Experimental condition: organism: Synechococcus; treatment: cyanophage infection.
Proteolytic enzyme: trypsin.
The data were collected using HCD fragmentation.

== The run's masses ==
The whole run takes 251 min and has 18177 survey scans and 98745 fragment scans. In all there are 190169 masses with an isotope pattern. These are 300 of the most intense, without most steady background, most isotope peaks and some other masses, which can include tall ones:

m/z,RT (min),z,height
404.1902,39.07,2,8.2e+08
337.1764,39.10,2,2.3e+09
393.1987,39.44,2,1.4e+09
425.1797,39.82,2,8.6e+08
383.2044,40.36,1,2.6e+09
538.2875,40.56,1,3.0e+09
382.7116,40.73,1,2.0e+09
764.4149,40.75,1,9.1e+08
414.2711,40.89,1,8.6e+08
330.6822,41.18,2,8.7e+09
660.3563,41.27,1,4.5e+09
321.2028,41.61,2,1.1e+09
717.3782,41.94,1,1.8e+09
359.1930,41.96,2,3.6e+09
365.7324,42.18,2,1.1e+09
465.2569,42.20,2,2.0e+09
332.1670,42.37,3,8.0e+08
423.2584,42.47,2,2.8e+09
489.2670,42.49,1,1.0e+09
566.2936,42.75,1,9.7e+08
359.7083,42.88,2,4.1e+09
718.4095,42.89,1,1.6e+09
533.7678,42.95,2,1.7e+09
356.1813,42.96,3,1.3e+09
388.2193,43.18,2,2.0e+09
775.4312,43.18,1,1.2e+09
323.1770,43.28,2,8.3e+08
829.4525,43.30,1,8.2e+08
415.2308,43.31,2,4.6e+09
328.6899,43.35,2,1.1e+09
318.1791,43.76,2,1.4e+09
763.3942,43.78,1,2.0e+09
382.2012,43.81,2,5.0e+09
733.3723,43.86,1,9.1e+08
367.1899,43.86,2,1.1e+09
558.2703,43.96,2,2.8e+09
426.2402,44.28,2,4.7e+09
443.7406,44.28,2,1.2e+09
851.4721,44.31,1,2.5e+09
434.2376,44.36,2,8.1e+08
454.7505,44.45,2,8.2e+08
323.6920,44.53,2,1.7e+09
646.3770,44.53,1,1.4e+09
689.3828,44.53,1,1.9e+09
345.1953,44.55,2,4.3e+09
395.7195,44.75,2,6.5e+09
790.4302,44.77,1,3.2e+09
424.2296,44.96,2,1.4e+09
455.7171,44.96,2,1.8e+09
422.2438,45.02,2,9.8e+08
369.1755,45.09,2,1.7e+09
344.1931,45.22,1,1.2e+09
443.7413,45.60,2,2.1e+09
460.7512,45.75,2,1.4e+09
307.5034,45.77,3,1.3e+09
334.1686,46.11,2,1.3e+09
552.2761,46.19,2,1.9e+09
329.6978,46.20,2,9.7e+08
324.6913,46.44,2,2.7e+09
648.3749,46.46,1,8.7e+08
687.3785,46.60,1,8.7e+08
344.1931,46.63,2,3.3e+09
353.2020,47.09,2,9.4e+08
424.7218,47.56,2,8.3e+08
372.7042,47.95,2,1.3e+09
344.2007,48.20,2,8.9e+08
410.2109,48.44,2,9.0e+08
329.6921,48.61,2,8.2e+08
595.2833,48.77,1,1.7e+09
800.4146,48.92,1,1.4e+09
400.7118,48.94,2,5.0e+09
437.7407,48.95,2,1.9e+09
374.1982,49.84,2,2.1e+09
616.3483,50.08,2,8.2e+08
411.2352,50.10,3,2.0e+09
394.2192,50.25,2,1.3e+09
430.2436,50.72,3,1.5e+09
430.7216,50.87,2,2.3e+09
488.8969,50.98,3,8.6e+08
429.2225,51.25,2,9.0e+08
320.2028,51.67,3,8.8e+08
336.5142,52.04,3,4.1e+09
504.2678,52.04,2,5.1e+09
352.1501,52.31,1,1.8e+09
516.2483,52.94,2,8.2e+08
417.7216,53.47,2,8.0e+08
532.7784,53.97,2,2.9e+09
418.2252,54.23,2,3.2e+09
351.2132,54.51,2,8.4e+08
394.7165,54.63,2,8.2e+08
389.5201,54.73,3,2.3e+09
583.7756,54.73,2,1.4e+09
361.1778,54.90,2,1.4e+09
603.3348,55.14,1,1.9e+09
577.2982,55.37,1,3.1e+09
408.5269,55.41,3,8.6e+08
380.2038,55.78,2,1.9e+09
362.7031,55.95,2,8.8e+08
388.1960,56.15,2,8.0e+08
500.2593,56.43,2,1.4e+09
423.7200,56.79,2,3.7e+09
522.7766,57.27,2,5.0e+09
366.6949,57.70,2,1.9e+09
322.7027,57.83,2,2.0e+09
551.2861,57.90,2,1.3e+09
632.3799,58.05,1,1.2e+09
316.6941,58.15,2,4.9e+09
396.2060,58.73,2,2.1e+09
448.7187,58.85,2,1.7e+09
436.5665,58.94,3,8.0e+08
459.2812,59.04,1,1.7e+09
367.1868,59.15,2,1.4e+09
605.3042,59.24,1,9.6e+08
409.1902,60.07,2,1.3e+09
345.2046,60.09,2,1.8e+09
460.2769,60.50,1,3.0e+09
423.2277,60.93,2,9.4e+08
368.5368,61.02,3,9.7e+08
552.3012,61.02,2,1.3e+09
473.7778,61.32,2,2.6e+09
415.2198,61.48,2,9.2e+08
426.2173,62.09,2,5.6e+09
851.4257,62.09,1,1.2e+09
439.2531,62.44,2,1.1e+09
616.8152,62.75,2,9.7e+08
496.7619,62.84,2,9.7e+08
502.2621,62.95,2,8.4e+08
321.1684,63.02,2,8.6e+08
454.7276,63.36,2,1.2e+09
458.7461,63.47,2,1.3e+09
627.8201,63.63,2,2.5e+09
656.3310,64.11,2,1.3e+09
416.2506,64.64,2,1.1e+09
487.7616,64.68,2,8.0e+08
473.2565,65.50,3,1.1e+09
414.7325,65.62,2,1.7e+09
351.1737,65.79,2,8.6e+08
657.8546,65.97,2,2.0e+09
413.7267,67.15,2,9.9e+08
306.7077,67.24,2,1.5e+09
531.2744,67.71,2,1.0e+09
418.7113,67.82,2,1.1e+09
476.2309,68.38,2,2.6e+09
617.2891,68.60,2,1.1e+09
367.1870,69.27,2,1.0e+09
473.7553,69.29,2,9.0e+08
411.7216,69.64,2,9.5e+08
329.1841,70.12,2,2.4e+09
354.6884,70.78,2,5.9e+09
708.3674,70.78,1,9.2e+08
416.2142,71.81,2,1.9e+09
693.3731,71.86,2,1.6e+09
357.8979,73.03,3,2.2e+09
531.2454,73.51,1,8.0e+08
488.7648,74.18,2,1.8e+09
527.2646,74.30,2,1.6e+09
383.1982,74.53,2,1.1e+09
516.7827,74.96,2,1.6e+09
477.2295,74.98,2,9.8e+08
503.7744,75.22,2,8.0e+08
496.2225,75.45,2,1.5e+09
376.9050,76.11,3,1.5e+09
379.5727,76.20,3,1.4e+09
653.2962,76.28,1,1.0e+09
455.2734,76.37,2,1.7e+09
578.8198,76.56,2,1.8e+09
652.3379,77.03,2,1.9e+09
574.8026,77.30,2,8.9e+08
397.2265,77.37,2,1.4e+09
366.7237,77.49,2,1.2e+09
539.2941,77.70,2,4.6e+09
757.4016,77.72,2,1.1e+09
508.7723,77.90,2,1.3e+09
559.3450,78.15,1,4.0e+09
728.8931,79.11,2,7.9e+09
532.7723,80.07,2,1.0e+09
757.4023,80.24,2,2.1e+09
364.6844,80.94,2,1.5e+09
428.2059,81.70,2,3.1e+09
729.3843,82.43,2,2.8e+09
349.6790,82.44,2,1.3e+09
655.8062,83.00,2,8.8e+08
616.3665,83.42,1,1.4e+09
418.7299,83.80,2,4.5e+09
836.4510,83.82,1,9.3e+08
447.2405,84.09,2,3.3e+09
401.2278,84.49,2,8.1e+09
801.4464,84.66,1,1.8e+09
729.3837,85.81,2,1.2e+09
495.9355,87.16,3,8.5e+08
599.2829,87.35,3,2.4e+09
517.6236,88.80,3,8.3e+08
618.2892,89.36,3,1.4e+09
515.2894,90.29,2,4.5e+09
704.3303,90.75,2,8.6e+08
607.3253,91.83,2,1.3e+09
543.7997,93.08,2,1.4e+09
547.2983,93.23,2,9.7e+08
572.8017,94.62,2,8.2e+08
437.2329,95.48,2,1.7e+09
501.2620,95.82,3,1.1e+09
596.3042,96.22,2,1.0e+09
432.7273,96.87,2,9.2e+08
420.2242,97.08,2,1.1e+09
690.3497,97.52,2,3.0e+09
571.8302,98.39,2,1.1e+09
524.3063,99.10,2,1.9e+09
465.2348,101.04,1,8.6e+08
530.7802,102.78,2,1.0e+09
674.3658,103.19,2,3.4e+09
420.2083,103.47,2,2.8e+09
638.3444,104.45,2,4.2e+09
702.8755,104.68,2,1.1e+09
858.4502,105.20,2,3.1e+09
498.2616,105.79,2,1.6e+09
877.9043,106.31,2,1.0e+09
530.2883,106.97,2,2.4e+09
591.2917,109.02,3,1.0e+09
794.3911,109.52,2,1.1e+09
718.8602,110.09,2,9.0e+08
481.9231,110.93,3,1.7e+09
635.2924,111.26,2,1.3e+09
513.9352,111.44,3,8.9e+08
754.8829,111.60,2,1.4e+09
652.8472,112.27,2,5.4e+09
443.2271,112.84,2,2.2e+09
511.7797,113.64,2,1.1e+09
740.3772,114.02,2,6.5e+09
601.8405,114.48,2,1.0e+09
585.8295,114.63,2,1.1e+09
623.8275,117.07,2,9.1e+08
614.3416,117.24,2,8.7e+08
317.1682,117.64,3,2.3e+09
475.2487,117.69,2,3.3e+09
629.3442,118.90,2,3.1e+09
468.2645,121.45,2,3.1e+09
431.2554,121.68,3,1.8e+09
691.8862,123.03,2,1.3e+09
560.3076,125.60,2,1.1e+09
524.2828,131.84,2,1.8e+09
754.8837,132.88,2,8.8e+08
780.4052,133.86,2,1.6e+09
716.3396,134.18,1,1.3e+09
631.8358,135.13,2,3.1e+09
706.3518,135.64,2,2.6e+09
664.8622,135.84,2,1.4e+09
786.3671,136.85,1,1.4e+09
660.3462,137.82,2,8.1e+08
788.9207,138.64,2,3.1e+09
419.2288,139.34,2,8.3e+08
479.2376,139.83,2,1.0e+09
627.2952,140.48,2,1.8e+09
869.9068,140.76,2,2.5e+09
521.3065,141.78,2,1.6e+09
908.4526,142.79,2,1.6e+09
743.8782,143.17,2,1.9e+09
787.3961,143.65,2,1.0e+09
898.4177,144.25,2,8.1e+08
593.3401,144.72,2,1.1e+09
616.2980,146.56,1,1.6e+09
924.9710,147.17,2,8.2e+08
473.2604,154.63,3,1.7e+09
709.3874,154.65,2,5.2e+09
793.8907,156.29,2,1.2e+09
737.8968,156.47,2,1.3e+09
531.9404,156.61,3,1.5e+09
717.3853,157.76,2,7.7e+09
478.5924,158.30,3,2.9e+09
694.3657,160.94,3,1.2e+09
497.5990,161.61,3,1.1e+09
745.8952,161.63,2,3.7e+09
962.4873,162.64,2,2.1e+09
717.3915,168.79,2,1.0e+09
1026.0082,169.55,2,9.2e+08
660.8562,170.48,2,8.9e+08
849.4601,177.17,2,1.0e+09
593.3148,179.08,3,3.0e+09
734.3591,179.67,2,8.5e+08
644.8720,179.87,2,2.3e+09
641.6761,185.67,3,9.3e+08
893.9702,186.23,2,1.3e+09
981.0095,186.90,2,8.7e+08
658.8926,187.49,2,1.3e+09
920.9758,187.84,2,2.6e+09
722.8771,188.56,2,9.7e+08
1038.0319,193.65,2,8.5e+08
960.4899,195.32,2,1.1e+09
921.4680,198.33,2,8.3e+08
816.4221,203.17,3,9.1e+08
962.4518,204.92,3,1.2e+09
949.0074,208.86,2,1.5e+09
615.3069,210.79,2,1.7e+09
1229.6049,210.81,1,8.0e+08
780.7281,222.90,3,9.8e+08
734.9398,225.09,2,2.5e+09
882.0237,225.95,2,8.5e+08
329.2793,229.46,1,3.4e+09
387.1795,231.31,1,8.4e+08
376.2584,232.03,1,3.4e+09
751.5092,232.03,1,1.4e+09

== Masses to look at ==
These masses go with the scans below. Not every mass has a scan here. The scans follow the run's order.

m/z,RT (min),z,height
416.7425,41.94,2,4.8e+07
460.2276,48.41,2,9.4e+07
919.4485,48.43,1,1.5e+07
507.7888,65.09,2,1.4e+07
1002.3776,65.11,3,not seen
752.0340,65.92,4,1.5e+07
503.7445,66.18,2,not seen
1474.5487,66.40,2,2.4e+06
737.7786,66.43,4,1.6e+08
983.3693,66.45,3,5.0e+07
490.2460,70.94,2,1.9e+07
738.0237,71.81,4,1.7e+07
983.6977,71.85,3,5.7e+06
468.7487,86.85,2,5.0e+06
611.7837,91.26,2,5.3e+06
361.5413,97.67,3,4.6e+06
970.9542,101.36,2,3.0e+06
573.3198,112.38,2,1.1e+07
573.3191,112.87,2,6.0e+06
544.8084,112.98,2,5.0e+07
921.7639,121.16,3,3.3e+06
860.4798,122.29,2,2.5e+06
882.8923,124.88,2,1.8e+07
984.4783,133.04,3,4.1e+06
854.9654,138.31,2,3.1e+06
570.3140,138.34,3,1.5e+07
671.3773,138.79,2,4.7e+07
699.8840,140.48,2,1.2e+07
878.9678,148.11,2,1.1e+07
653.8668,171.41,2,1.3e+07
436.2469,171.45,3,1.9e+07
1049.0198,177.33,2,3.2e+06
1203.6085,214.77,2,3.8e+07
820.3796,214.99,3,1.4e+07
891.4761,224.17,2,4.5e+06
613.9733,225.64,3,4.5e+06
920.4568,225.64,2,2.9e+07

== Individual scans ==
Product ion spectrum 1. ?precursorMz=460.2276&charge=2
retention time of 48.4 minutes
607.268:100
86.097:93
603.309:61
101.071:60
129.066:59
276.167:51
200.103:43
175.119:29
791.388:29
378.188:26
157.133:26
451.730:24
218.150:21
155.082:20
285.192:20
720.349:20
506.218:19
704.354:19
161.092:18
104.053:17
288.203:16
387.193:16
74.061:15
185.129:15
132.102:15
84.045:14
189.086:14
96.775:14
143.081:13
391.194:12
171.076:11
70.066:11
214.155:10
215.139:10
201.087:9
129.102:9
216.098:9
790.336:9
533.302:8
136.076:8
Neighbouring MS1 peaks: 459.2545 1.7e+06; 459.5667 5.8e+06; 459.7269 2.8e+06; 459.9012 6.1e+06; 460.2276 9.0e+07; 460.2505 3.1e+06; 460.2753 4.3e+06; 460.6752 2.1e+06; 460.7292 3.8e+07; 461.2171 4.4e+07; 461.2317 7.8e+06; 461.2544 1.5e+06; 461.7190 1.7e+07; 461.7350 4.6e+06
Sequences that fit:
#1 GASTGEELR | 0.99
Peak annotations: 74.06: Imm-T | 84.05: Imm-E-H2O | 86.10: Imm-L/I | 101.07: a2 | 129.07: b2 | 175.12: y1 | 216.10: b3 | 288.20: y2 | 387.19: y7-H2O 2+ | 603.31: y5 | 704.35: y6 | 791.39: y7

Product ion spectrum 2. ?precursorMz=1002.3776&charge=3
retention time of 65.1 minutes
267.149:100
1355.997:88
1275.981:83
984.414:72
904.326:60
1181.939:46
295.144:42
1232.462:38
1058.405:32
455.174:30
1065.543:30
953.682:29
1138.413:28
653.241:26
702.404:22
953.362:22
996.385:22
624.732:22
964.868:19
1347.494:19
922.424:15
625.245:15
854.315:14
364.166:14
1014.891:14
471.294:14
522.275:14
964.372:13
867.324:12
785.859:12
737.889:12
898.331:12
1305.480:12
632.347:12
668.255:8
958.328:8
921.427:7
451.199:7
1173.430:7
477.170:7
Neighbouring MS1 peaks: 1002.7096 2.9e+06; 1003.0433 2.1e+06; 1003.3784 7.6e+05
Sequences that fit:
#1 FFC(+57.02)STSC(+57.02)STGHANNEPC(+57.02)H(+57.02)GEGSC(+57.02)GC(+57.02)K | 0.70
Peak annotations: 267.15: a2 | 295.14: b2 | 364.17: y3 | 455.17: b3 | 625.25: b5-H2O | 653.24: y11 2+ | 668.26: y6 | 854.32: y8 | 867.32: y15 2+ | 904.33: y24 3+ | 964.37: y17 2+ | 964.87: y17 2+ iso1 | 996.39: prec-H2O 3+ | 1014.89: y18 2+ | 1058.41: y19 2+ | 1138.41: y20 2+ | 1173.43: y21-NH3 2+ | 1181.94: y21 2+ | 1232.46: y22 2+ | 1275.98: y23 2+ | 1305.48: y11 | 1347.49: y24-NH3 2+ | 1356.00: y24 2+

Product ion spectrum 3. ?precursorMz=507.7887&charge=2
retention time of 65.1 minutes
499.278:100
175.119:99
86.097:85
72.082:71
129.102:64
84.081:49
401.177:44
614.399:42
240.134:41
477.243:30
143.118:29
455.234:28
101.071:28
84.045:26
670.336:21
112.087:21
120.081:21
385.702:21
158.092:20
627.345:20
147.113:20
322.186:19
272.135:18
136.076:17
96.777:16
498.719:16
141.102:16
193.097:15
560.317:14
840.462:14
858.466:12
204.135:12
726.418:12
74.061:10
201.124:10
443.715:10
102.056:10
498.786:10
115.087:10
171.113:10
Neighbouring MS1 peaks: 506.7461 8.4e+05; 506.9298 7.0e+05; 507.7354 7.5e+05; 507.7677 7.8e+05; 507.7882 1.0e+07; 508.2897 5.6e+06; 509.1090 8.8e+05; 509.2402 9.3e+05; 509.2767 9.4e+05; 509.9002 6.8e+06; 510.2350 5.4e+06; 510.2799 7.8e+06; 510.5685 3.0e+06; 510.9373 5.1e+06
Sequences that fit:
#1 REDILVNR | 0.99
Peak annotations: 72.08: Imm-V | 84.05: Imm-E-H2O | 86.10: Imm-L/I | 102.06: Imm-E | 112.09: Imm-R-NH3 | 158.09: y1-NH3 | 175.12: y1 | 272.14: y2-NH3 | 401.18: b3 | 498.79: prec-H2O 2+ | 499.28: prec-NH3 2+ | 614.40: y5 | 627.35: b5 | 726.42: b6 | 840.46: b7 | 858.47: y7

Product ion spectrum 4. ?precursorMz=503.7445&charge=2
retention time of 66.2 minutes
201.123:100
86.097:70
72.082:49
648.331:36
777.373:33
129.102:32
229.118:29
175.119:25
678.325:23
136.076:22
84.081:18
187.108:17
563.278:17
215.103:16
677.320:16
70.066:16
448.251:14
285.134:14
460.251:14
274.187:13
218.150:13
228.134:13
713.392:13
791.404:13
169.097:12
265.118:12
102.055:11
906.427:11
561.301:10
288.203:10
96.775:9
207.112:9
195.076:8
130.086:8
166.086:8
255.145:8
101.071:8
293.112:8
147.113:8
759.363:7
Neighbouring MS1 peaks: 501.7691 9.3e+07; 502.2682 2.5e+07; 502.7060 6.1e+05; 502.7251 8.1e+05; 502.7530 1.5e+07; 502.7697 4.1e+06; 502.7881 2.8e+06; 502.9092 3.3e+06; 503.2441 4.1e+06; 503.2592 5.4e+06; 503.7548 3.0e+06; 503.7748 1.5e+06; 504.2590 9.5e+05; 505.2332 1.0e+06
Sequences that fit:
#1 DLESTGEVR with an M+1 precursor | 0.90
Peak annotations: 72.08: Imm-V | 86.10: Imm-L/I | 102.06: Imm-E | 175.12: y1 | 201.12: a2 | 229.12: b2 | 274.19: y2 | 460.25: y4 | 561.30: y5 | 648.33: y6 | 759.36: y7-H2O | 777.37: y7

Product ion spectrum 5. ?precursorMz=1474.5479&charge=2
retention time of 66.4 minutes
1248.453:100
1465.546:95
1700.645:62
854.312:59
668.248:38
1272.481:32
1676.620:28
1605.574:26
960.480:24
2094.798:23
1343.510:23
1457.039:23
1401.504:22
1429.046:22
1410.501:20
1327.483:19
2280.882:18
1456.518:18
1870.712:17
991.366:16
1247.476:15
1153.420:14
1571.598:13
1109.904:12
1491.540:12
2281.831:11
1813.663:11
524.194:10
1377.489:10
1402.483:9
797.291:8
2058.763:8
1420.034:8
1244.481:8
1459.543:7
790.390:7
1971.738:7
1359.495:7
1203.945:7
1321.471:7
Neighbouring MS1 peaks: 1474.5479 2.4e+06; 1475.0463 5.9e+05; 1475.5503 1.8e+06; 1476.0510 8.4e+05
Sequences that fit:
#1 FFC(+57.02)STSC(+57.02)STGHANNEPC(+57.02)HGEGSC(+57.02)GC(+57.02)K | 0.99
Peak annotations: 524.19: y4 | 668.25: y6 | 797.29: y7 | 854.31: y8 | 991.37: y9 | 1109.90: y20 2+ | 1153.42: y21 2+ | 1203.95: y22 2+ | 1244.48: a11 | 1247.48: y23 2+ | 1248.45: y11 | 1272.48: b11 | 1321.47: b24 2+ | 1327.48: y24 2+ | 1343.51: b12 | 1359.50: y12-H2O | 1377.49: y12 | 1401.50: b25 2+ | 1465.55: prec-H2O 2+ | 1491.54: y13 | 1571.60: b14 | 1605.57: y14 | 1676.62: y15 | 1700.65: b15 | 1813.66: y16 | 1870.71: y17 | 1971.74: y18 | 2058.76: y19 | 2094.80: b18 | 2280.88: b20

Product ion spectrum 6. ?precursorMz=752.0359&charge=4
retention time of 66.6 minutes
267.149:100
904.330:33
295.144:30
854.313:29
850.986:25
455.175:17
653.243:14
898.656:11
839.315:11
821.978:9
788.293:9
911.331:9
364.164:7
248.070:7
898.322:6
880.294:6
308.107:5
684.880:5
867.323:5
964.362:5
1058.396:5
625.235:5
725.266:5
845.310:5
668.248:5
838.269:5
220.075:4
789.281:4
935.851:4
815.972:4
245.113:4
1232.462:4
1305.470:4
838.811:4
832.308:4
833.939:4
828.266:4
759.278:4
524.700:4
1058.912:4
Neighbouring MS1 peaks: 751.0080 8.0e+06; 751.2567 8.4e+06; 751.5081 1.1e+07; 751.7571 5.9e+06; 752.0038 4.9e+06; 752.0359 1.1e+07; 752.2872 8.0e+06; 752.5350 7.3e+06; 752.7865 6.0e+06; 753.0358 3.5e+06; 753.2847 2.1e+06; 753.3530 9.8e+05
Sequences that fit:
#1 FFC(+57.02)STSC(+57.02)STGHANNEPC(+57.02)HGE(+57.02)GSC(+57.02)GC(+57.02)K | 0.30
#2 FFC(+57.02)STSC(+57.02)STGHANNEPC(+57.02)H(+57.02)GEGSC(+57.02)GC(+57.02)K | 0.20
#3 FFC(+57.02)STSC(+57.02)STGHANNEPC(+57.02)HGEGSC(+57.02)GC(+57.02)K(+57.02) | 0.15
The site of the modification is ambiguous.
Peak annotations (first sequence): 220.08: internal C(+57.02)S-CO | 248.07: internal C(+57.02)S | 267.15: a2 | 295.14: b2 | 308.11: internal FC(+57.02) | 364.16: y3 | 455.18: b3 | 524.70: y9 2+ | 653.24: y11 2+ | 668.25: y6 | 759.28: y20 3+ | 788.29: y21 3+ | 821.98: y22 3+ | 850.99: y23 3+ | 854.31: y7 | 867.32: y15 2+ | 904.33: y24 3+ | 911.33: y8 | 935.85: y16 2+ | 964.36: y17 2+ | 1058.40: y19 2+ | 1232.46: y22 2+ | 1305.47: y11

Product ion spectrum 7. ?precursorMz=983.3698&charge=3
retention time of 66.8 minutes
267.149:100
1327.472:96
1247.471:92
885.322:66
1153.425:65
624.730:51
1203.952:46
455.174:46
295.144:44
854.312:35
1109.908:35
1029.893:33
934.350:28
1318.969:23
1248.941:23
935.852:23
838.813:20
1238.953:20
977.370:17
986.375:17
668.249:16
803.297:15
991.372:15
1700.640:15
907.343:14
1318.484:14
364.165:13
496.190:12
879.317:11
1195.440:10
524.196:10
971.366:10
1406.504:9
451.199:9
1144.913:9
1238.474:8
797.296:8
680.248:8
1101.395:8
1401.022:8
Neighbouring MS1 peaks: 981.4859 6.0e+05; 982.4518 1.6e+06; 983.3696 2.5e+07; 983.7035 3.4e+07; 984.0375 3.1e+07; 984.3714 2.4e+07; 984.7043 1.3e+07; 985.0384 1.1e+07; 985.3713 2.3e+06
The same neutral mass as scan 5, at another charge and at about the same time. Shared peaks include that scan's y7, y8, y9, y20 2+, y21 2+, y22 2+, y23 2+ and y24 2+.
Sequences that fit:
#1 FFC(+57.02)STSC(+57.02)STGHANNEPC(+57.02)HGEGSC(+57.02)GC(+57.02)K | 0.99
Peak annotations: 267.15: a2 | 295.14: b2 | 364.17: y3 | 455.17: b3 | 496.19: y9 2+ | 524.20: y4 | 624.73: y11 2+ | 668.25: y6 | 680.25: y12-H2O 2+ | 797.30: y7 | 803.30: y14 2+ | 838.81: y15 2+ | 854.31: y8 | 885.32: y24 3+ | 907.34: y16 2+ | 934.35: y25 3+ | 935.85: y17 2+ | 977.37: prec-H2O 3+ | 986.38: y18 2+ | 991.37: y9 | 1029.89: y19 2+ | 1101.40: y20-NH3 2+ | 1109.91: y20 2+ | 1144.91: y21-NH3 2+ | 1153.43: y21 2+ | 1195.44: y22-NH3 2+ | 1203.95: y22 2+ | 1238.95: y23-NH3 2+ | 1247.47: y23 2+ | 1318.48: y24-H2O 2+ | 1318.97: y24-NH3 2+ | 1327.47: y24 2+ | 1401.02: y25 2+ | 1700.64: b15

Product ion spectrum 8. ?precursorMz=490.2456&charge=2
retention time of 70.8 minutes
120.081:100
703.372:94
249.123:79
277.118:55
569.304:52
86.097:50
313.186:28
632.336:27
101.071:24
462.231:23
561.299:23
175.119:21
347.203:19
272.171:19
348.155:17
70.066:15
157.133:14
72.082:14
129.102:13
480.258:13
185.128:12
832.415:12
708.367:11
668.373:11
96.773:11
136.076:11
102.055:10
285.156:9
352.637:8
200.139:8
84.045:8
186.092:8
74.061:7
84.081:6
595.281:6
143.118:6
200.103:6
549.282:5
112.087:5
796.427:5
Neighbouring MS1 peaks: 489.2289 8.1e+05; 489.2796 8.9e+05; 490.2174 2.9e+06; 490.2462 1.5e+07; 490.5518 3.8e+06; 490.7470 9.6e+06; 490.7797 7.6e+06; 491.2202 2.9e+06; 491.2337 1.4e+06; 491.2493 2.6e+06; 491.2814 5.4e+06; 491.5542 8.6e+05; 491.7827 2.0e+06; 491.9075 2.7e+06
Sequences that fit:
#1 FEAAVDTAR | 0.99
Peak annotations: 72.08: Imm-V | 74.06: Imm-T | 84.05: Imm-E-H2O | 102.06: Imm-E | 112.09: Imm-R-NH3 | 120.08: Imm-F | 175.12: y1 | 249.12: a2 | 277.12: b2 | 347.20: y3 | 348.16: b3 | 462.23: y4 | 561.30: y5 | 632.34: y6 | 703.37: y7 | 832.42: y8

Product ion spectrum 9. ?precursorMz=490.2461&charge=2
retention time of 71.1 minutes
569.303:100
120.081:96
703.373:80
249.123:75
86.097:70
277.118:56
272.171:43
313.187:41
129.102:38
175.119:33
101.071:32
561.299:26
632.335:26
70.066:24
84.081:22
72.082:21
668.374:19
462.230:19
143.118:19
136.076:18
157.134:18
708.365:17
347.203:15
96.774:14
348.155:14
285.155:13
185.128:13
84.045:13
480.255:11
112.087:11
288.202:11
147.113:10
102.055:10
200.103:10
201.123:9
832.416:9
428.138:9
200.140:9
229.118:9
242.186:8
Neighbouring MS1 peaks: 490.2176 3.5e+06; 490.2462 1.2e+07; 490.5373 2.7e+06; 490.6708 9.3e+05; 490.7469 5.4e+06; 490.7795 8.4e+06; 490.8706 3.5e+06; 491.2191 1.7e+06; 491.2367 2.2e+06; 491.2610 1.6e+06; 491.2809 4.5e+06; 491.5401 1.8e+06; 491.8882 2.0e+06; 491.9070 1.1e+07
Same precursor as scan 8 and at about the same time. Recurring here: scan 8's b3, y1, y3, y4, y5, y6, y7 and y8.
Sequences that fit:
#1 FEAAVDTAR | 0.99
Peak annotations: 72.08: Imm-V | 84.05: Imm-E-H2O | 102.06: Imm-E | 112.09: Imm-R-NH3 | 120.08: Imm-F | 175.12: y1 | 249.12: a2 | 277.12: b2 | 347.20: y3 | 348.16: b3 | 462.23: y4 | 561.30: y5 | 632.34: y6 | 703.37: y7 | 832.42: y8

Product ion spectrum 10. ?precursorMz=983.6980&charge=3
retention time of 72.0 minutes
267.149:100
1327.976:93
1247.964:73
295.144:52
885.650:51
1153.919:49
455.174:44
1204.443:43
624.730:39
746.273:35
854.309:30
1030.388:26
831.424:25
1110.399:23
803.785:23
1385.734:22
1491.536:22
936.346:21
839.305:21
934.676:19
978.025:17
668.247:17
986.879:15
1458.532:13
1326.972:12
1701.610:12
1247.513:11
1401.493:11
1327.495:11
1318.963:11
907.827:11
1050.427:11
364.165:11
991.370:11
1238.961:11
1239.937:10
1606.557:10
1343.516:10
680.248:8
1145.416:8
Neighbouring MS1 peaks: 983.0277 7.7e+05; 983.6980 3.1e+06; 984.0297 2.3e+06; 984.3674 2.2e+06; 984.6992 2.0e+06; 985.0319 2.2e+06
Compared with scan 7, this peptide measures about 0.98 Da heavier. The peaks in common include scan 7's b2, b3, y3, y6, y8, y9 and y11 2+. Moved by the same mass, divided by the ion's charge: scan 7's b15 to 1701.61, y14 2+ to 803.79, y15 2+ to 839.31, y16 2+ to 907.83, y17 2+ to 936.35.
Sequences that fit:
#1 FFC(+57.02)STSC(+57.02)STGHAN(+0.98)NEPC(+57.02)HGEGSC(+57.02)GC(+57.02)K | 0.99
Peak annotations: 267.15: a2 | 295.14: b2 | 364.17: y3 | 455.17: b3 | 624.73: y11 2+ | 668.25: y6 | 680.25: y12-H2O 2+ | 746.27: y13 2+ | 803.79: y14 2+ | 839.31: y15 2+ | 854.31: y8 | 885.65: y24 3+ | 907.83: y16 2+ | 934.68: y25 3+ | 936.35: y17 2+ | 978.03: prec-NH3 3+ | 986.88: y18 2+ | 991.37: y9 | 1030.39: y19 2+ | 1110.40: y20 2+ | 1145.42: y21-NH3 2+ | 1153.92: y21 2+ | 1204.44: y22 2+ | 1238.96: y23-H2O 2+ | 1247.96: y23 2+ | 1318.96: y24-H2O 2+ | 1327.98: y24 2+ | 1343.52: b12 | 1401.49: y25 2+ | 1458.53: b13 | 1491.54: y13 | 1606.56: y14 | 1701.61: b15

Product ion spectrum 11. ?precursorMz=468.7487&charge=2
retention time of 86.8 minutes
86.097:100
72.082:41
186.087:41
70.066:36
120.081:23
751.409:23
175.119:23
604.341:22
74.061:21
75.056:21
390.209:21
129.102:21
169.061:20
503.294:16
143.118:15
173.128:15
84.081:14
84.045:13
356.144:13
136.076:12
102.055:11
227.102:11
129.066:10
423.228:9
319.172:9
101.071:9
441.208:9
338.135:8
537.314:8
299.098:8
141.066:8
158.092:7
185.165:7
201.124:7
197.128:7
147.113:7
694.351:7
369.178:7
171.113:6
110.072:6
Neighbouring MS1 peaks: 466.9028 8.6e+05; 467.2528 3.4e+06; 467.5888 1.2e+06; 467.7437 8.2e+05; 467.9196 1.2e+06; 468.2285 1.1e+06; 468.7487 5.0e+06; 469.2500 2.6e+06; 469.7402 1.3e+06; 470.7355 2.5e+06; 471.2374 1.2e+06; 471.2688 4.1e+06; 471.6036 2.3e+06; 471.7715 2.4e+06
Sequences that fit:
#1 GQFTLASGR | 0.99
Peak annotations: 74.06: Imm-T | 84.05: Imm-Q-NH3 | 86.10: Imm-L/I | 101.07: Imm-Q | 120.08: Imm-F | 158.09: a2 | 169.06: b2-NH3 | 175.12: y1 | 186.09: b2 | 319.17: y3 | 390.21: y4 | 503.29: y5 | 604.34: y6 | 751.41: y7

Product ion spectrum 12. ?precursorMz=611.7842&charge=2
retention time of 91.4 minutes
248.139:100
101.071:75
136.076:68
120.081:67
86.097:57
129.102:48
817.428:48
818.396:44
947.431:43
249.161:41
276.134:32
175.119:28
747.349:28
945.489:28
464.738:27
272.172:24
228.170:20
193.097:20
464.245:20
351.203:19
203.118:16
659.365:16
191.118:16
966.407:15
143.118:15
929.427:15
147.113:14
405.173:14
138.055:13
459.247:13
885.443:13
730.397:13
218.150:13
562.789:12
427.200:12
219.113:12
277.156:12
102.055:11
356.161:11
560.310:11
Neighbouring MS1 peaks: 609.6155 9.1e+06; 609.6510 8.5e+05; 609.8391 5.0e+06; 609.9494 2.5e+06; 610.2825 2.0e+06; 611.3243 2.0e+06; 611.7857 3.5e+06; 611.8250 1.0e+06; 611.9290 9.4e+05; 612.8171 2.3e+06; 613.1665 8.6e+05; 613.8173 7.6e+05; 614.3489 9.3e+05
Sequences that fit: unassigned

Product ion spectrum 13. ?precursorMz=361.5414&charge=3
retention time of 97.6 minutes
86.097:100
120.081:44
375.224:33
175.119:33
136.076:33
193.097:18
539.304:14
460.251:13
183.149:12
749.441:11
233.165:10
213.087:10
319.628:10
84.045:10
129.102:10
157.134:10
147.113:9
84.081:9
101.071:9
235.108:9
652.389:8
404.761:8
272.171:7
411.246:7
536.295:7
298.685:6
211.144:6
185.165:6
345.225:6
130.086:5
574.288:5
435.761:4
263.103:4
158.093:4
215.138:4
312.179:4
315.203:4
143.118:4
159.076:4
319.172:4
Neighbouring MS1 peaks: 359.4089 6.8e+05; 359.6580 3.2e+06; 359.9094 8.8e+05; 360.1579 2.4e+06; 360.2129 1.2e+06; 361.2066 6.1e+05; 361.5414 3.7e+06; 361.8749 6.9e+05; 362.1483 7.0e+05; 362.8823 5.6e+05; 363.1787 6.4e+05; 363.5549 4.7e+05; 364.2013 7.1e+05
Sequences that fit:
#1 IGYPLQVHR | 0.99
Peak annotations: 84.05: Imm-Q-NH3 | 86.10: Imm-L/I | 101.07: Imm-Q | 136.08: Imm-Y | 143.12: a2 | 158.09: y1-NH3 | 175.12: y1 | 183.15: internal PL-CO | 211.14: internal PL | 312.18: y2 | 375.22: y6 2+ | 411.25: y3 | 539.30: y4 | 652.39: y5 | 749.44: y6

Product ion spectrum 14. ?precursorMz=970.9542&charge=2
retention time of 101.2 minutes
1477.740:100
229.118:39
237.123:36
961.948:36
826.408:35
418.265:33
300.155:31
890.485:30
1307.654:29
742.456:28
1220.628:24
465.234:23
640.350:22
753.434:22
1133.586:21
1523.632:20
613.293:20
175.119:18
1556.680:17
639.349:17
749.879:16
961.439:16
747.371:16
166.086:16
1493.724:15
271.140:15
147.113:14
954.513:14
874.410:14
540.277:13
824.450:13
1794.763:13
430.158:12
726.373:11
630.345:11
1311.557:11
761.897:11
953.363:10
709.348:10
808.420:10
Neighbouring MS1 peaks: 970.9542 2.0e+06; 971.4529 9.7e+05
Sequences that fit:
#1 SSDGTWSSYPSRPDTAVK | 0.90
Peak annotations: 147.11: y1 | 418.27: y4 | 430.16: b5-H2O | 630.35: y6 | 747.37: y13 2+ | 826.41: y15 2+ | 953.36: b9-H2O | 961.95: prec-H2O 2+ | 1133.59: y10 | 1220.63: y11 | 1307.65: y12 | 1311.56: b12 | 1493.72: y13 | 1523.63: b14

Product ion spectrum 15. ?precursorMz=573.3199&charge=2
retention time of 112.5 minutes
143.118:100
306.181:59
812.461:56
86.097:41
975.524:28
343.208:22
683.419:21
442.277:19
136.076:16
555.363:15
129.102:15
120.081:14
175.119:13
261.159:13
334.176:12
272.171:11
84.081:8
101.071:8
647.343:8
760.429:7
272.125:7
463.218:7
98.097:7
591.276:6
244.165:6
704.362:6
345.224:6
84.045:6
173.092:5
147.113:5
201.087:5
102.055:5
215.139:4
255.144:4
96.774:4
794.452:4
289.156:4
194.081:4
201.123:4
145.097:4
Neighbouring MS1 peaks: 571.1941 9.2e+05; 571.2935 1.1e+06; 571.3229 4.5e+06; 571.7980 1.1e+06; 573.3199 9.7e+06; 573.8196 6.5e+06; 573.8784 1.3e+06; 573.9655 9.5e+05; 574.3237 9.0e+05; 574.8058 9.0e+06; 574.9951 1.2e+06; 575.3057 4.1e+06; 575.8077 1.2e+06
Sequences that fit:
#1 (+57.02)-LYEQLVAPR | 0.85
Peak annotations: 84.05: Imm-E-H2O | 86.10: Imm-L/I | 101.07: Imm-Q | 102.06: Imm-E | 136.08: Imm-Y | 143.12: a1 | 175.12: y1 | 255.14: y2-NH3 | 272.17: y2 | 306.18: a2 | 334.18: b2 | 343.21: y3 | 442.28: y4 | 463.22: b3 | 555.36: y5 | 591.28: b4 | 683.42: y6 | 704.36: b5 | 794.45: y7-H2O | 812.46: y7 | 975.52: y8

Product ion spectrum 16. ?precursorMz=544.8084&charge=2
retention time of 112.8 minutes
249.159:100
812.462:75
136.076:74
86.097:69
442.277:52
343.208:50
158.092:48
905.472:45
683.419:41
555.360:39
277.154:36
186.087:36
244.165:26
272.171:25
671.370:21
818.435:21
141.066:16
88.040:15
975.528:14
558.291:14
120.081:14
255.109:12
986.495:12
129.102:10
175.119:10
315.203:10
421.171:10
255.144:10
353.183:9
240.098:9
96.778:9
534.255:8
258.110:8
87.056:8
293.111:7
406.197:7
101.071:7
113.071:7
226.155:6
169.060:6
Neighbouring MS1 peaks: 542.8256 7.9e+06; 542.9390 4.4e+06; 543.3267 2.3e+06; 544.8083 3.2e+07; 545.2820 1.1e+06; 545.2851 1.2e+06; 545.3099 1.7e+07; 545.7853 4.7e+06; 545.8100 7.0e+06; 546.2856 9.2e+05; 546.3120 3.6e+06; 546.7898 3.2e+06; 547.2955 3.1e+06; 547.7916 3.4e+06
Compared with scan 15, the neutral mass is about 57.02 Da lighter. Recurring here: that scan's y1, y2, y3, y4, y5, y6, y7 and y8. Shifted by that mass: scan 15's b2 to 277.15, b3 to 406.20, b4 to 534.26.
Sequences that fit:
#1 LYEQLVAPR | 0.99
Peak annotations: 86.10: Imm-L/I | 101.07: Imm-Q | 136.08: Imm-Y | 158.09: y1-NH3 | 175.12: y1 | 240.10: internal EQ-H2O | 249.16: a2 | 255.14: y2-NH3 | 258.11: internal EQ | 272.17: y2 | 277.15: b2 | 293.11: internal YE | 343.21: y3 | 406.20: b3 | 421.17: internal YEQ | 442.28: y4 | 534.26: b4 | 555.36: y5 | 683.42: y6 | 812.46: y7 | 975.53: y8

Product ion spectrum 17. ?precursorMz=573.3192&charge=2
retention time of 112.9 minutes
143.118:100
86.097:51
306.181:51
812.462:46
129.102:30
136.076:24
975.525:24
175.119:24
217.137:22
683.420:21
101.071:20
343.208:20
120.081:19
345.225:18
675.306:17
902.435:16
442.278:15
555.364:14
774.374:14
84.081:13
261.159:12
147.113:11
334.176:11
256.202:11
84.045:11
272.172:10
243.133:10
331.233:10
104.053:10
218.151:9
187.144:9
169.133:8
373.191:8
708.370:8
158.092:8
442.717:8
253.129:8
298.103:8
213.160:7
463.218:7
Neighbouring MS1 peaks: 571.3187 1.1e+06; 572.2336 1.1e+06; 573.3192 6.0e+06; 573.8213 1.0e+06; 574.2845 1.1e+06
Same precursor as scan 15 and at about the same time. The peaks in common include scan 15's y1, y2, y3, y4, y5, y6, y7 and y8.
Sequences that fit:
#1 (+57.02)-LYEQLVAPR | 0.85
Peak annotations: 84.05: Imm-E-H2O | 86.10: Imm-L/I | 101.07: Imm-Q | 136.08: Imm-Y | 143.12: a1 | 158.09: y1-NH3 | 175.12: y1 | 213.16: internal LV | 272.17: y2 | 306.18: a2 | 334.18: b2 | 343.21: y3 | 442.28: y4 | 463.22: b3 | 555.36: y5 | 683.42: y6 | 812.46: y7 | 975.53: y8

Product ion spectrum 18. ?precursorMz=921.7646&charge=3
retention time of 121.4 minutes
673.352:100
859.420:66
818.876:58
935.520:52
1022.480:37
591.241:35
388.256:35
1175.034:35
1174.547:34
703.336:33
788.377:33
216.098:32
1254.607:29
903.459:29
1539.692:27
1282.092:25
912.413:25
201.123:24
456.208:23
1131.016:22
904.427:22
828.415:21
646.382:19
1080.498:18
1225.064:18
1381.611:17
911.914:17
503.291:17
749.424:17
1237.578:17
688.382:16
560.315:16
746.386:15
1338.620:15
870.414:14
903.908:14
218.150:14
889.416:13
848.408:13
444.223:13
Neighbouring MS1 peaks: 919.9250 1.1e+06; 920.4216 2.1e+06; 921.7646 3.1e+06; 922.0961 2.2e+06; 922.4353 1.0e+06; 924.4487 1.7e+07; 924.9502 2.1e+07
Sequences that fit:
#1 VTNTSTGYLSHTYTSQYADPATGEAK | 0.99
Peak annotations: 201.12: b2 | 216.10: internal TN | 218.15: y2 | 456.21: internal PATGE | 673.35: y7 | 788.38: y8 | 859.42: y9 | 870.41: y16 2+ | 1022.48: y10 | 1080.50: y20 2+ | 1131.02: y21 2+ | 1174.55: y22 2+ | 1225.06: y23 2+ | 1237.58: y12 | 1282.09: y24 2+ | 1338.62: y13

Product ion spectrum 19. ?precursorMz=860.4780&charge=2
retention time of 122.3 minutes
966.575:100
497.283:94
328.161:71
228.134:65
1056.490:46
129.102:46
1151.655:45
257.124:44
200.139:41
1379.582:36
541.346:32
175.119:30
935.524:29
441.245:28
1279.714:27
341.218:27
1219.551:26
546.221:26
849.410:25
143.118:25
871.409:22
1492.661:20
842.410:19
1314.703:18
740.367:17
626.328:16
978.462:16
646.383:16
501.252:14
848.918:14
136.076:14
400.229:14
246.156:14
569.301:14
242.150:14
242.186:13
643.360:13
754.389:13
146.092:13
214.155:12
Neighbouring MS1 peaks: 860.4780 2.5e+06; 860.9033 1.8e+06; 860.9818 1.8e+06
Sequences that fit:
#1 (+57.02)-AQALQGQPSQLPVVAR | 0.75
Peak annotations: 175.12: y1 | 246.16: y2 | 257.12: b2 | 328.16: b3 | 441.25: b4 | 541.35: y5 | 569.30: b5 | 626.33: b6 | 754.39: b7 | 966.58: y9 | 1151.66: y11 | 1279.71: y12

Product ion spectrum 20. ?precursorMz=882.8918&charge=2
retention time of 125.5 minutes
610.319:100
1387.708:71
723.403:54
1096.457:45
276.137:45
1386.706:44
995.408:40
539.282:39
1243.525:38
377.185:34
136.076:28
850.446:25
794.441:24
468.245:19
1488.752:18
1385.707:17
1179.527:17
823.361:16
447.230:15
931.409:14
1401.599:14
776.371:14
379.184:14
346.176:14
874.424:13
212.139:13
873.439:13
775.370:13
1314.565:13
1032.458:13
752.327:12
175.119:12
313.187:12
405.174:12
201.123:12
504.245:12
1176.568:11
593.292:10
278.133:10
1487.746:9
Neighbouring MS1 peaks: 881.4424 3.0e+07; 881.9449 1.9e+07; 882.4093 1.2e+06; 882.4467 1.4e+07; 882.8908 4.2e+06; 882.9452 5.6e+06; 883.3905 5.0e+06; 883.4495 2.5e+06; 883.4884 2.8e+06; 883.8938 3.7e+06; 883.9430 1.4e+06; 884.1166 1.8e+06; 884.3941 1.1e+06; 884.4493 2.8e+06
Sequences that fit:
#1 VTYSAFTGDASVM(+15.99)EDR | 0.99
Peak annotations: 136.08: Imm-Y | 175.12: y1 | 201.12: b2 | 346.18: b3-H2O | 377.19: internal AFTG | 504.25: b5-H2O | 752.33: y6 | 823.36: y7 | 931.41: y9-CH4SO | 995.41: y9 | 1032.46: y10-CH4SO | 1096.46: y10 | 1179.53: y11-CH4SO | 1243.53: y11 | 1314.57: y12 | 1401.60: y13

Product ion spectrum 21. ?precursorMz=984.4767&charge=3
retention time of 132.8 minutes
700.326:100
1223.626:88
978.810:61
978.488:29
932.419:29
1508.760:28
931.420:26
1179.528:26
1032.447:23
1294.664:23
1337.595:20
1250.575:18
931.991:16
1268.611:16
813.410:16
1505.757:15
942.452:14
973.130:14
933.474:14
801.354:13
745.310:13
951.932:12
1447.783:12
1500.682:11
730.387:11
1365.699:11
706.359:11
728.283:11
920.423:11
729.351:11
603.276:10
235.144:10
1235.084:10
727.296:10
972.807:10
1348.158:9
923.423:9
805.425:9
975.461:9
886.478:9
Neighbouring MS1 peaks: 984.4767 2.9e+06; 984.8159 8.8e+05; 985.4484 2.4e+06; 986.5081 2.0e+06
Sequences that fit:
#1 QQLINTHQTHGTDTGSAEVQVAMLSER | 0.60
Peak annotations: 706.36: y6 | 729.35: b13-NH3 2+ | 805.43: y7 | 933.47: y8 | 951.93: b18-NH3 2+ | 978.49: prec-H2O 3+ | 978.81: prec-NH3 3+ | 1235.08: y23 2+ | 1348.16: y25 2+

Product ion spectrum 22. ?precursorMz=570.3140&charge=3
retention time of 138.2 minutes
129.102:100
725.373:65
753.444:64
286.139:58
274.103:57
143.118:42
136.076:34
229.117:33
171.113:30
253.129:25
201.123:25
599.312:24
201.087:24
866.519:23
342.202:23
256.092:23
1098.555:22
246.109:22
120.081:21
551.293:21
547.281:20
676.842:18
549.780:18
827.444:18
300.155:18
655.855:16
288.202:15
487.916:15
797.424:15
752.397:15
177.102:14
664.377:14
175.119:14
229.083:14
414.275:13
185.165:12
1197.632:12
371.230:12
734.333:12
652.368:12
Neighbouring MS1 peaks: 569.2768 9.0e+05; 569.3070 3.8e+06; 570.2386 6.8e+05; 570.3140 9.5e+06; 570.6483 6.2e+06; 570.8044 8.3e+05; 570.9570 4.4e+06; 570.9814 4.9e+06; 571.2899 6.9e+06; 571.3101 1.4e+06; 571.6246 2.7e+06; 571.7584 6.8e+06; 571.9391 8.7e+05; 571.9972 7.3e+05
Sequences that fit:
#1 VADLLVSDVHITANKN | 0.90
Peak annotations: 143.12: a2 | 171.11: b2 | 286.14: b3 | 300.16: internal ADL | 342.20: internal DLL | 547.28: y5 | 549.78: y10 2+ | 599.31: y11 2+ | 655.86: y12 2+ | 797.42: y7 | 1098.56: y10 | 1197.63: y11

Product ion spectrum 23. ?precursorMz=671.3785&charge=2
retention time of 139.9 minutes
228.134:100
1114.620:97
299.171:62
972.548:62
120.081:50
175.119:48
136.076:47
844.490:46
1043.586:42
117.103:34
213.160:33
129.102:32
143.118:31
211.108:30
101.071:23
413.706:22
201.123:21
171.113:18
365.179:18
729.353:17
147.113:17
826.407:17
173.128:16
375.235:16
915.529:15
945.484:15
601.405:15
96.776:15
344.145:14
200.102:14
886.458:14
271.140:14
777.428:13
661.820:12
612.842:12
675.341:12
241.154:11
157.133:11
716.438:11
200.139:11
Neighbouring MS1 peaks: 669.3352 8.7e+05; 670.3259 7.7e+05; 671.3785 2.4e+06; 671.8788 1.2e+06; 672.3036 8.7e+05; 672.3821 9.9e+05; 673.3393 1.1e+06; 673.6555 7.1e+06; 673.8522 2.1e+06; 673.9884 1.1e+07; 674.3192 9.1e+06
Sequences that fit:
#1 VQAAGAGADLISLR | 0.99
Peak annotations: 101.07: Imm-Q | 173.13: internal IS-CO | 175.12: y1 | 200.10: internal QA | 200.14: a2 | 201.12: internal IS | 211.11: b2-NH3 | 228.13: b2 | 271.14: internal QAA | 299.17: b3 | 375.24: y3 | 601.41: y5 | 612.84: y13-H2O 2+ | 844.49: y8 | 915.53: y9 | 972.55: y10 | 1043.59: y11 | 1114.62: y12

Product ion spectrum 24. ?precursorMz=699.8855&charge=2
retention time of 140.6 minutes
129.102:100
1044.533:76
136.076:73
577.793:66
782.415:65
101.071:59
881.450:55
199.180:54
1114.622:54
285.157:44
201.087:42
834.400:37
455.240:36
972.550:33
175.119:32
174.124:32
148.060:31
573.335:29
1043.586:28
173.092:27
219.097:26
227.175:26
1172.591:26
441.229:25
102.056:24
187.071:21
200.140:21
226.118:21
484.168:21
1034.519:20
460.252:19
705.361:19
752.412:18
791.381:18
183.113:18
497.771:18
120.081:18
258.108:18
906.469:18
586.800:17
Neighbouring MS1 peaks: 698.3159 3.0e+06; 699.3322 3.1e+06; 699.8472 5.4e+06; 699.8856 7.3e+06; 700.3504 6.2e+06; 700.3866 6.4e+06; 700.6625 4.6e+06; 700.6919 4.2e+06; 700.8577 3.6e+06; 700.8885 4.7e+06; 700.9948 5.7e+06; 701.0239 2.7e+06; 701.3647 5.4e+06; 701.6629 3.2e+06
Sequences that fit:
#1 (+57.02)-VQAAGAGADLISLR | 0.35
Peak annotations: 101.07: Imm-Q | 129.10: a1 | 175.12: y1 | 285.16: b2 | 972.55: y10 | 1043.59: y11 | 1114.62: y12

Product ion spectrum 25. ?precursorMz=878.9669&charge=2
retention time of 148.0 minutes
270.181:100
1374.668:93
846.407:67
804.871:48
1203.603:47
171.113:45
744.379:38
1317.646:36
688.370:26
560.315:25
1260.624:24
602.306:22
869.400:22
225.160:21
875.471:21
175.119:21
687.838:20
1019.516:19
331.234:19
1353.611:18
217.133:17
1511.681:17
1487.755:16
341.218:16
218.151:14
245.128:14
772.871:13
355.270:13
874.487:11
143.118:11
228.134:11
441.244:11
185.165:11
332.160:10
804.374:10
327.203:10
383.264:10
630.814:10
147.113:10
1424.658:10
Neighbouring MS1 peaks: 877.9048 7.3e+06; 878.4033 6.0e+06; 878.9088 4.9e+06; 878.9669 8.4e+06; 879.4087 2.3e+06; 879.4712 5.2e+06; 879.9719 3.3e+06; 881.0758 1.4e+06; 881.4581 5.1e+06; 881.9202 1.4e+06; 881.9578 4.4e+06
Sequences that fit:
#1 VAVIGGGPSGSC(+57.02)AAEILAK | 0.99
Peak annotations: 143.12: a2 | 147.11: y1 | 171.11: b2 | 218.15: y2 | 228.13: internal IGG | 270.18: b3 | 327.20: internal VIGG | 331.23: y3 | 341.22: internal AVIG | 355.27: a4 | 383.26: b4 | 602.31: y12 2+ | 630.81: y13 2+ | 687.84: y15 2+ | 744.38: y16 2+ | 875.47: y8 | 1019.52: y10 | 1203.60: y12 | 1260.62: y13 | 1317.65: y14 | 1374.67: y15 | 1487.76: y16

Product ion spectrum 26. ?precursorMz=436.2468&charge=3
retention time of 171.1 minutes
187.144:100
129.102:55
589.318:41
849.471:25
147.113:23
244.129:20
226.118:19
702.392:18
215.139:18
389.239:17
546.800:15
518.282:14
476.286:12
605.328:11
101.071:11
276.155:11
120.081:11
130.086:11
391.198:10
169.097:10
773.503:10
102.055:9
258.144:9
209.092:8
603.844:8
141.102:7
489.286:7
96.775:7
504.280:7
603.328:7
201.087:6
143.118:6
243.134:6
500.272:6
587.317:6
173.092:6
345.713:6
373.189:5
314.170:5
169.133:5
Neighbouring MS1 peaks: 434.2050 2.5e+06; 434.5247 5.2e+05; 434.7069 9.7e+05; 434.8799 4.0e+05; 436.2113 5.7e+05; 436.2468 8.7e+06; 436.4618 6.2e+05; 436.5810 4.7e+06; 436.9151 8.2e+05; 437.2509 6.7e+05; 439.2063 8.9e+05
Sequences that fit:
#1 TLDKFIAELEK | 0.99
Peak annotations: 102.06: Imm-E | 120.08: Imm-F | 129.10: y1-H2O | 130.09: y1-NH3 | 147.11: y1 | 173.09: internal AE-CO | 187.14: a2 | 201.09: internal AE | 215.14: b2 | 243.13: internal EL | 244.13: internal DK | 258.14: y2-H2O | 276.16: y2 | 314.17: internal IAE | 389.24: y3 | 391.20: internal DKF | 489.29: y8 2+ | 500.27: y4-H2O | 504.28: internal LDKF | 518.28: y4 | 546.80: y9 2+ | 587.32: b5-H2O | 589.32: y5 | 605.33: b5 | 849.47: y7

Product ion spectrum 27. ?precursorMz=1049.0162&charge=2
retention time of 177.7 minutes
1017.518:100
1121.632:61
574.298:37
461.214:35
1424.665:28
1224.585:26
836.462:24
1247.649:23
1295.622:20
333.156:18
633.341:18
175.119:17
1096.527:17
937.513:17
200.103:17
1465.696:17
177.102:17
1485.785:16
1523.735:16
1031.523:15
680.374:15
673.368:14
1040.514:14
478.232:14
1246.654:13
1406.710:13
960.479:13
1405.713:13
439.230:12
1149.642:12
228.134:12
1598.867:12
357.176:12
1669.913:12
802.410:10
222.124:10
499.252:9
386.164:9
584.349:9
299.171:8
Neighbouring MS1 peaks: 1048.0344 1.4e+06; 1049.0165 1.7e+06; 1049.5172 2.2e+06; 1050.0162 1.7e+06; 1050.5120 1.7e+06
Sequences that fit:
#1 (+57.02)-FQQLVEAGAGGELSDYSLR | 0.40
Peak annotations: 175.12: y1 | 177.10: a1 | 200.10: internal AGA | 333.16: b2 | 357.18: internal VEAG | 461.21: b3 | 574.30: b4 | 673.37: b5 | 802.41: b6 | 1096.53: y10 | 1224.59: y12 | 1295.62: y13 | 1424.67: y14 | 1523.74: y15

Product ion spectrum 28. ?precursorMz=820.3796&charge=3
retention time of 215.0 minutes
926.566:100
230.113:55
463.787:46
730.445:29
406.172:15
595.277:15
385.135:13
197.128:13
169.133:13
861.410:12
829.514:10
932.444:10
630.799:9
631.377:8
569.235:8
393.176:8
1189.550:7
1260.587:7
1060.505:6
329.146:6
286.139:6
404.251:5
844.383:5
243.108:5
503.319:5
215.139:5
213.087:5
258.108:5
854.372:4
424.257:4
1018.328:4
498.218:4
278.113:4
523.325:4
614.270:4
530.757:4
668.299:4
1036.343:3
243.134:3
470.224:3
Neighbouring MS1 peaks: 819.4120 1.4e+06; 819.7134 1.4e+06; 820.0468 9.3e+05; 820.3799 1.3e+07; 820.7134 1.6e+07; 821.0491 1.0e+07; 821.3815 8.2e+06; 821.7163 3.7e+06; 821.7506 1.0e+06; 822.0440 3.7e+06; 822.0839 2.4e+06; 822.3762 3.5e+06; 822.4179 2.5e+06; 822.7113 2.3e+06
Sequences that fit:
#1 ELLDSYDFPGDDIPVVQVSGLK with an iron(III) ion in place of three protons (+52.911 Da); the site is not settled | 0.40
Peak annotations: 169.13: internal PV-CO | 197.13: internal PV | 215.14: a2 | 243.13: b2 | 385.14: internal PGDD | 404.25: y4 | 424.26: internal PVVQ | 463.79: y9 2+ | 498.22: internal PGDDI | 503.32: y5 | 523.33: internal PVVQV | 631.38: y6 | 730.45: y7 | 829.51: y8 | 926.57: y9 | 1018.33: b8-H2O | 1036.34: b8

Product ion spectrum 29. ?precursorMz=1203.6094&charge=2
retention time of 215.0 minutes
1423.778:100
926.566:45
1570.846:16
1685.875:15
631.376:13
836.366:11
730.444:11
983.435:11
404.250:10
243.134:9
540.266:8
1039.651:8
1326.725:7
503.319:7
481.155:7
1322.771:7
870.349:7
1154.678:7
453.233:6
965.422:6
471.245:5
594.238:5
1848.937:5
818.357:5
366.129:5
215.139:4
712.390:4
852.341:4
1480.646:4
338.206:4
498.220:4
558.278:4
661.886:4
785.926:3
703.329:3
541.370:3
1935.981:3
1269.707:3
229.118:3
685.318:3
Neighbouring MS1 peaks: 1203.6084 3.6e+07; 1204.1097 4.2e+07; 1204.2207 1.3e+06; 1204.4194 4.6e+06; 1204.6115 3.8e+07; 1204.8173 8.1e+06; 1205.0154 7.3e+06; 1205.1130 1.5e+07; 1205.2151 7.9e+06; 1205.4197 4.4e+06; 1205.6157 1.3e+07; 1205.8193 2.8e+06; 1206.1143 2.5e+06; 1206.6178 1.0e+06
Sequences that fit:
#1 ELLDSYDFPGDDIPVVQVSGLK | 0.99
Peak annotations: 215.14: a2 | 229.12: internal LD | 243.13: b2 | 338.21: b3-H2O | 366.13: internal DSY | 404.25: y4 | 453.23: b4-H2O | 471.25: b4 | 481.16: internal DSYD | 498.22: internal PGDDI | 503.32: y5 | 540.27: b5-H2O | 558.28: b5 | 631.38: y6 | 703.33: b6-H2O | 712.39: y14 2+ | 730.44: y7 | 785.93: y15 2+ | 818.36: b7-H2O | 836.37: b7 | 926.57: y9 | 965.42: b8-H2O | 983.44: b8 | 1039.65: y10 | 1154.68: y11 | 1269.71: y12 | 1326.73: y13 | 1423.78: y14 | 1480.65: b13 | 1570.85: y15 | 1685.88: y16 | 1848.94: y17 | 1935.98: y18

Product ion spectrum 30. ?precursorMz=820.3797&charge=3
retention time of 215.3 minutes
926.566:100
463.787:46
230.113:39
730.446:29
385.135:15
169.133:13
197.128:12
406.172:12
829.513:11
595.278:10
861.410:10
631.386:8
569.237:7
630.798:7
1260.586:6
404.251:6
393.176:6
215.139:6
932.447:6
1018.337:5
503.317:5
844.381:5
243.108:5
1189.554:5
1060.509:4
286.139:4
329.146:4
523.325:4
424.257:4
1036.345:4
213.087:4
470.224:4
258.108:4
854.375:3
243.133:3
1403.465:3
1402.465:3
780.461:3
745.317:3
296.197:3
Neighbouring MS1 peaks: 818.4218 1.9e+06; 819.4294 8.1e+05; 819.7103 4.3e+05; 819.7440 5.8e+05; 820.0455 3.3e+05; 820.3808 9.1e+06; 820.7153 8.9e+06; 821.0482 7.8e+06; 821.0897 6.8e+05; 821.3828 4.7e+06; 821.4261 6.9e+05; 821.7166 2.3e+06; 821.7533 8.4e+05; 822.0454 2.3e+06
Sequences that fit:
#1 ELLDSYDFPGDDIPVVQVSGLK plus an iron(III) ion in place of three protons (+52.911 Da), site not determined | 0.40
Peak annotations: 169.13: internal PV-CO | 197.13: internal PV | 215.14: a2 | 243.13: b2 | 296.20: internal PVV | 385.14: internal PGDD | 404.25: y4 | 424.26: internal PVVQ | 463.79: y9 2+ | 503.32: y5 | 523.33: internal PVVQV | 730.45: y7 | 829.51: y8 | 926.57: y9 | 1018.34: b8-H2O | 1036.35: b8 | 1402.47: b12-H2O | 1403.47: b12-H2O iso1

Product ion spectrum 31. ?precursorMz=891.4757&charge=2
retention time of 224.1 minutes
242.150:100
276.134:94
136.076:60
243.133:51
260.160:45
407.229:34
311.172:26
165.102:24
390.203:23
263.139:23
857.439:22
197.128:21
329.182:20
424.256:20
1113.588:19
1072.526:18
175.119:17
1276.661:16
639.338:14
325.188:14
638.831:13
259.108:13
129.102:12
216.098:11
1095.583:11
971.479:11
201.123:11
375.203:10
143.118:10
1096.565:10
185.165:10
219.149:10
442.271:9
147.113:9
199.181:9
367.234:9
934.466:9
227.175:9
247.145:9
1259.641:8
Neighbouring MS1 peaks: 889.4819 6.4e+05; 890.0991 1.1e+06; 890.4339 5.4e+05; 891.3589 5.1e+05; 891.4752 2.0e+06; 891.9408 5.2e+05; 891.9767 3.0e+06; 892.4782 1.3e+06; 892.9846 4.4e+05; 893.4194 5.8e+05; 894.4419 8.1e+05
Sequences that fit:
#1 LQSILANSASQYVFQL | 0.90
Peak annotations: 136.08: Imm-Y | 199.18: internal IL-CO | 201.12: internal SI | 216.10: internal QS | 219.15: internal VF-CO | 227.18: internal IL | 242.15: b2 | 243.13: y2-NH3 | 247.15: internal VF | 260.16: y2 | 263.14: internal YV | 276.13: internal FQ | 311.17: b3-H2O | 329.18: b3 | 375.20: internal VFQ | 390.20: y3-NH3 | 407.23: y3 | 424.26: b4-H2O | 442.27: b4 | 1095.58: b11-H2O | 1096.57: b11-NH3 | 1113.59: b11 | 1276.66: b12

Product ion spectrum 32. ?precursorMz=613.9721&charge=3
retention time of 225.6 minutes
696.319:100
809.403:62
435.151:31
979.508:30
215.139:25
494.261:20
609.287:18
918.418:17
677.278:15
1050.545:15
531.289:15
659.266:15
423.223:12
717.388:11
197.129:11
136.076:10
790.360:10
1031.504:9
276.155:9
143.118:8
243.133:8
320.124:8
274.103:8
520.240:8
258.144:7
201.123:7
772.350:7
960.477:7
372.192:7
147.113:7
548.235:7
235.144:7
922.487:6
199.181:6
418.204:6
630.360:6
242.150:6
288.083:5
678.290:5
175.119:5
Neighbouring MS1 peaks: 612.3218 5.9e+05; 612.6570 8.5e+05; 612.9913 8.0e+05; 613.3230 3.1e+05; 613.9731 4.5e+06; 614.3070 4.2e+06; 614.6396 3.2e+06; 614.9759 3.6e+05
Sequences that fit:
#1 EIFGDDIAGLISDAFEK | 0.99
Peak annotations: 147.11: y1 | 201.12: internal IS | 215.14: a2 | 242.15: internal IAG | 243.13: b2 | 258.14: y2-H2O | 274.10: internal SDA | 276.16: y2 | 288.08: internal GDD | 320.12: internal FGD | 372.19: b3-H2O | 423.22: y3 | 435.15: internal FGDD | 494.26: y4 | 609.29: y5 | 659.27: b6-H2O | 677.28: b6 | 696.32: y6 | 772.35: b7-H2O | 790.36: b7 | 809.40: y7 | 918.42: b9 | 922.49: y8 | 979.51: y9 | 1031.50: b10 | 1050.55: y10
Likely interfering peptide: YVSYALLAGDASVLQDR [z=3] - 175.12: y1 | 418.20: y3 | 531.29: y4 | 630.36: y5 | 717.39: y6 | 960.48: y9

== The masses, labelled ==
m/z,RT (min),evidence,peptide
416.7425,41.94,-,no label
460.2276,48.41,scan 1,GASTGEELR
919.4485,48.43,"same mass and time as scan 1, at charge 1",GASTGEELR
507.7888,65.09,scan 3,REDILVNR
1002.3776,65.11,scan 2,FFC(+57.02)STSC(+57.02)STGHANNEPC(+57.02)H(+57.02)GEGSC(+57.02)GC(+57.02)K (uncertain)
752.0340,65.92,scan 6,FFC(+57.02)STSC(+57.02)STGHANNEPC(+57.02)HGE(+57.02)GSC(+57.02)GC(+57.02)K (only a guess)
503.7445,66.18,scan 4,DLESTGEVR with an M+1 precursor
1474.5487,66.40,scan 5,FFC(+57.02)STSC(+57.02)STGHANNEPC(+57.02)HGEGSC(+57.02)GC(+57.02)K
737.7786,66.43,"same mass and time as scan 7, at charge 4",FFC(+57.02)STSC(+57.02)STGHANNEPC(+57.02)HGEGSC(+57.02)GC(+57.02)K
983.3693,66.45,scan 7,FFC(+57.02)STSC(+57.02)STGHANNEPC(+57.02)HGEGSC(+57.02)GC(+57.02)K
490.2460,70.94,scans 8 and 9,FEAAVDTAR
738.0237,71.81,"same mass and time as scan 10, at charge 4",FFC(+57.02)STSC(+57.02)STGHAN(+0.98)NEPC(+57.02)HGEGSC(+57.02)GC(+57.02)K
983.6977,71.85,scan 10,FFC(+57.02)STSC(+57.02)STGHAN(+0.98)NEPC(+57.02)HGEGSC(+57.02)GC(+57.02)K
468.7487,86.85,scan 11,GQFTLASGR
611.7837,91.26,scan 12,no label
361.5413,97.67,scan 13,IGYPLQVHR
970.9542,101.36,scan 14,SSDGTWSSYPSRPDTAVK
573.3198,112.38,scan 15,(+57.02)-LYEQLVAPR
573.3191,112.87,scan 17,(+57.02)-LYEQLVAPR
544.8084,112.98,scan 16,LYEQLVAPR
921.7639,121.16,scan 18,VTNTSTGYLSHTYTSQYADPATGEAK
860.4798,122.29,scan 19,(+57.02)-AQALQGQPSQLPVVAR (uncertain)
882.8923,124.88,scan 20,VTYSAFTGDASVM(+15.99)EDR
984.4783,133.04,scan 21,QQLINTHQTHGTDTGSAEVQVAMLSER (uncertain)
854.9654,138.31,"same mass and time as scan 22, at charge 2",VADLLVSDVHITANKN
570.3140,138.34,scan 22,VADLLVSDVHITANKN
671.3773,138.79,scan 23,VQAAGAGADLISLR
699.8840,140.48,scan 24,(+57.02)-VQAAGAGADLISLR (only a guess)
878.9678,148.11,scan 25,VAVIGGGPSGSC(+57.02)AAEILAK
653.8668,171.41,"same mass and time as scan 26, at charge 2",TLDKFIAELEK
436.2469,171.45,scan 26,TLDKFIAELEK
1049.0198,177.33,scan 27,(+57.02)-FQQLVEAGAGGELSDYSLR (only a guess)
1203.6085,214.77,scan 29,ELLDSYDFPGDDIPVVQVSGLK
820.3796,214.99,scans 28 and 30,ELLDSYDFPGDDIPVVQVSGLK with an iron(III) ion in place of three protons (+52.911 Da); the site is not settled (only a guess)
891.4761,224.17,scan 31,LQSILANSASQYVFQL
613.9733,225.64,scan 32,EIFGDDIAGLISDAFEK
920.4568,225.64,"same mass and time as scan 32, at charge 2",EIFGDDIAGLISDAFEK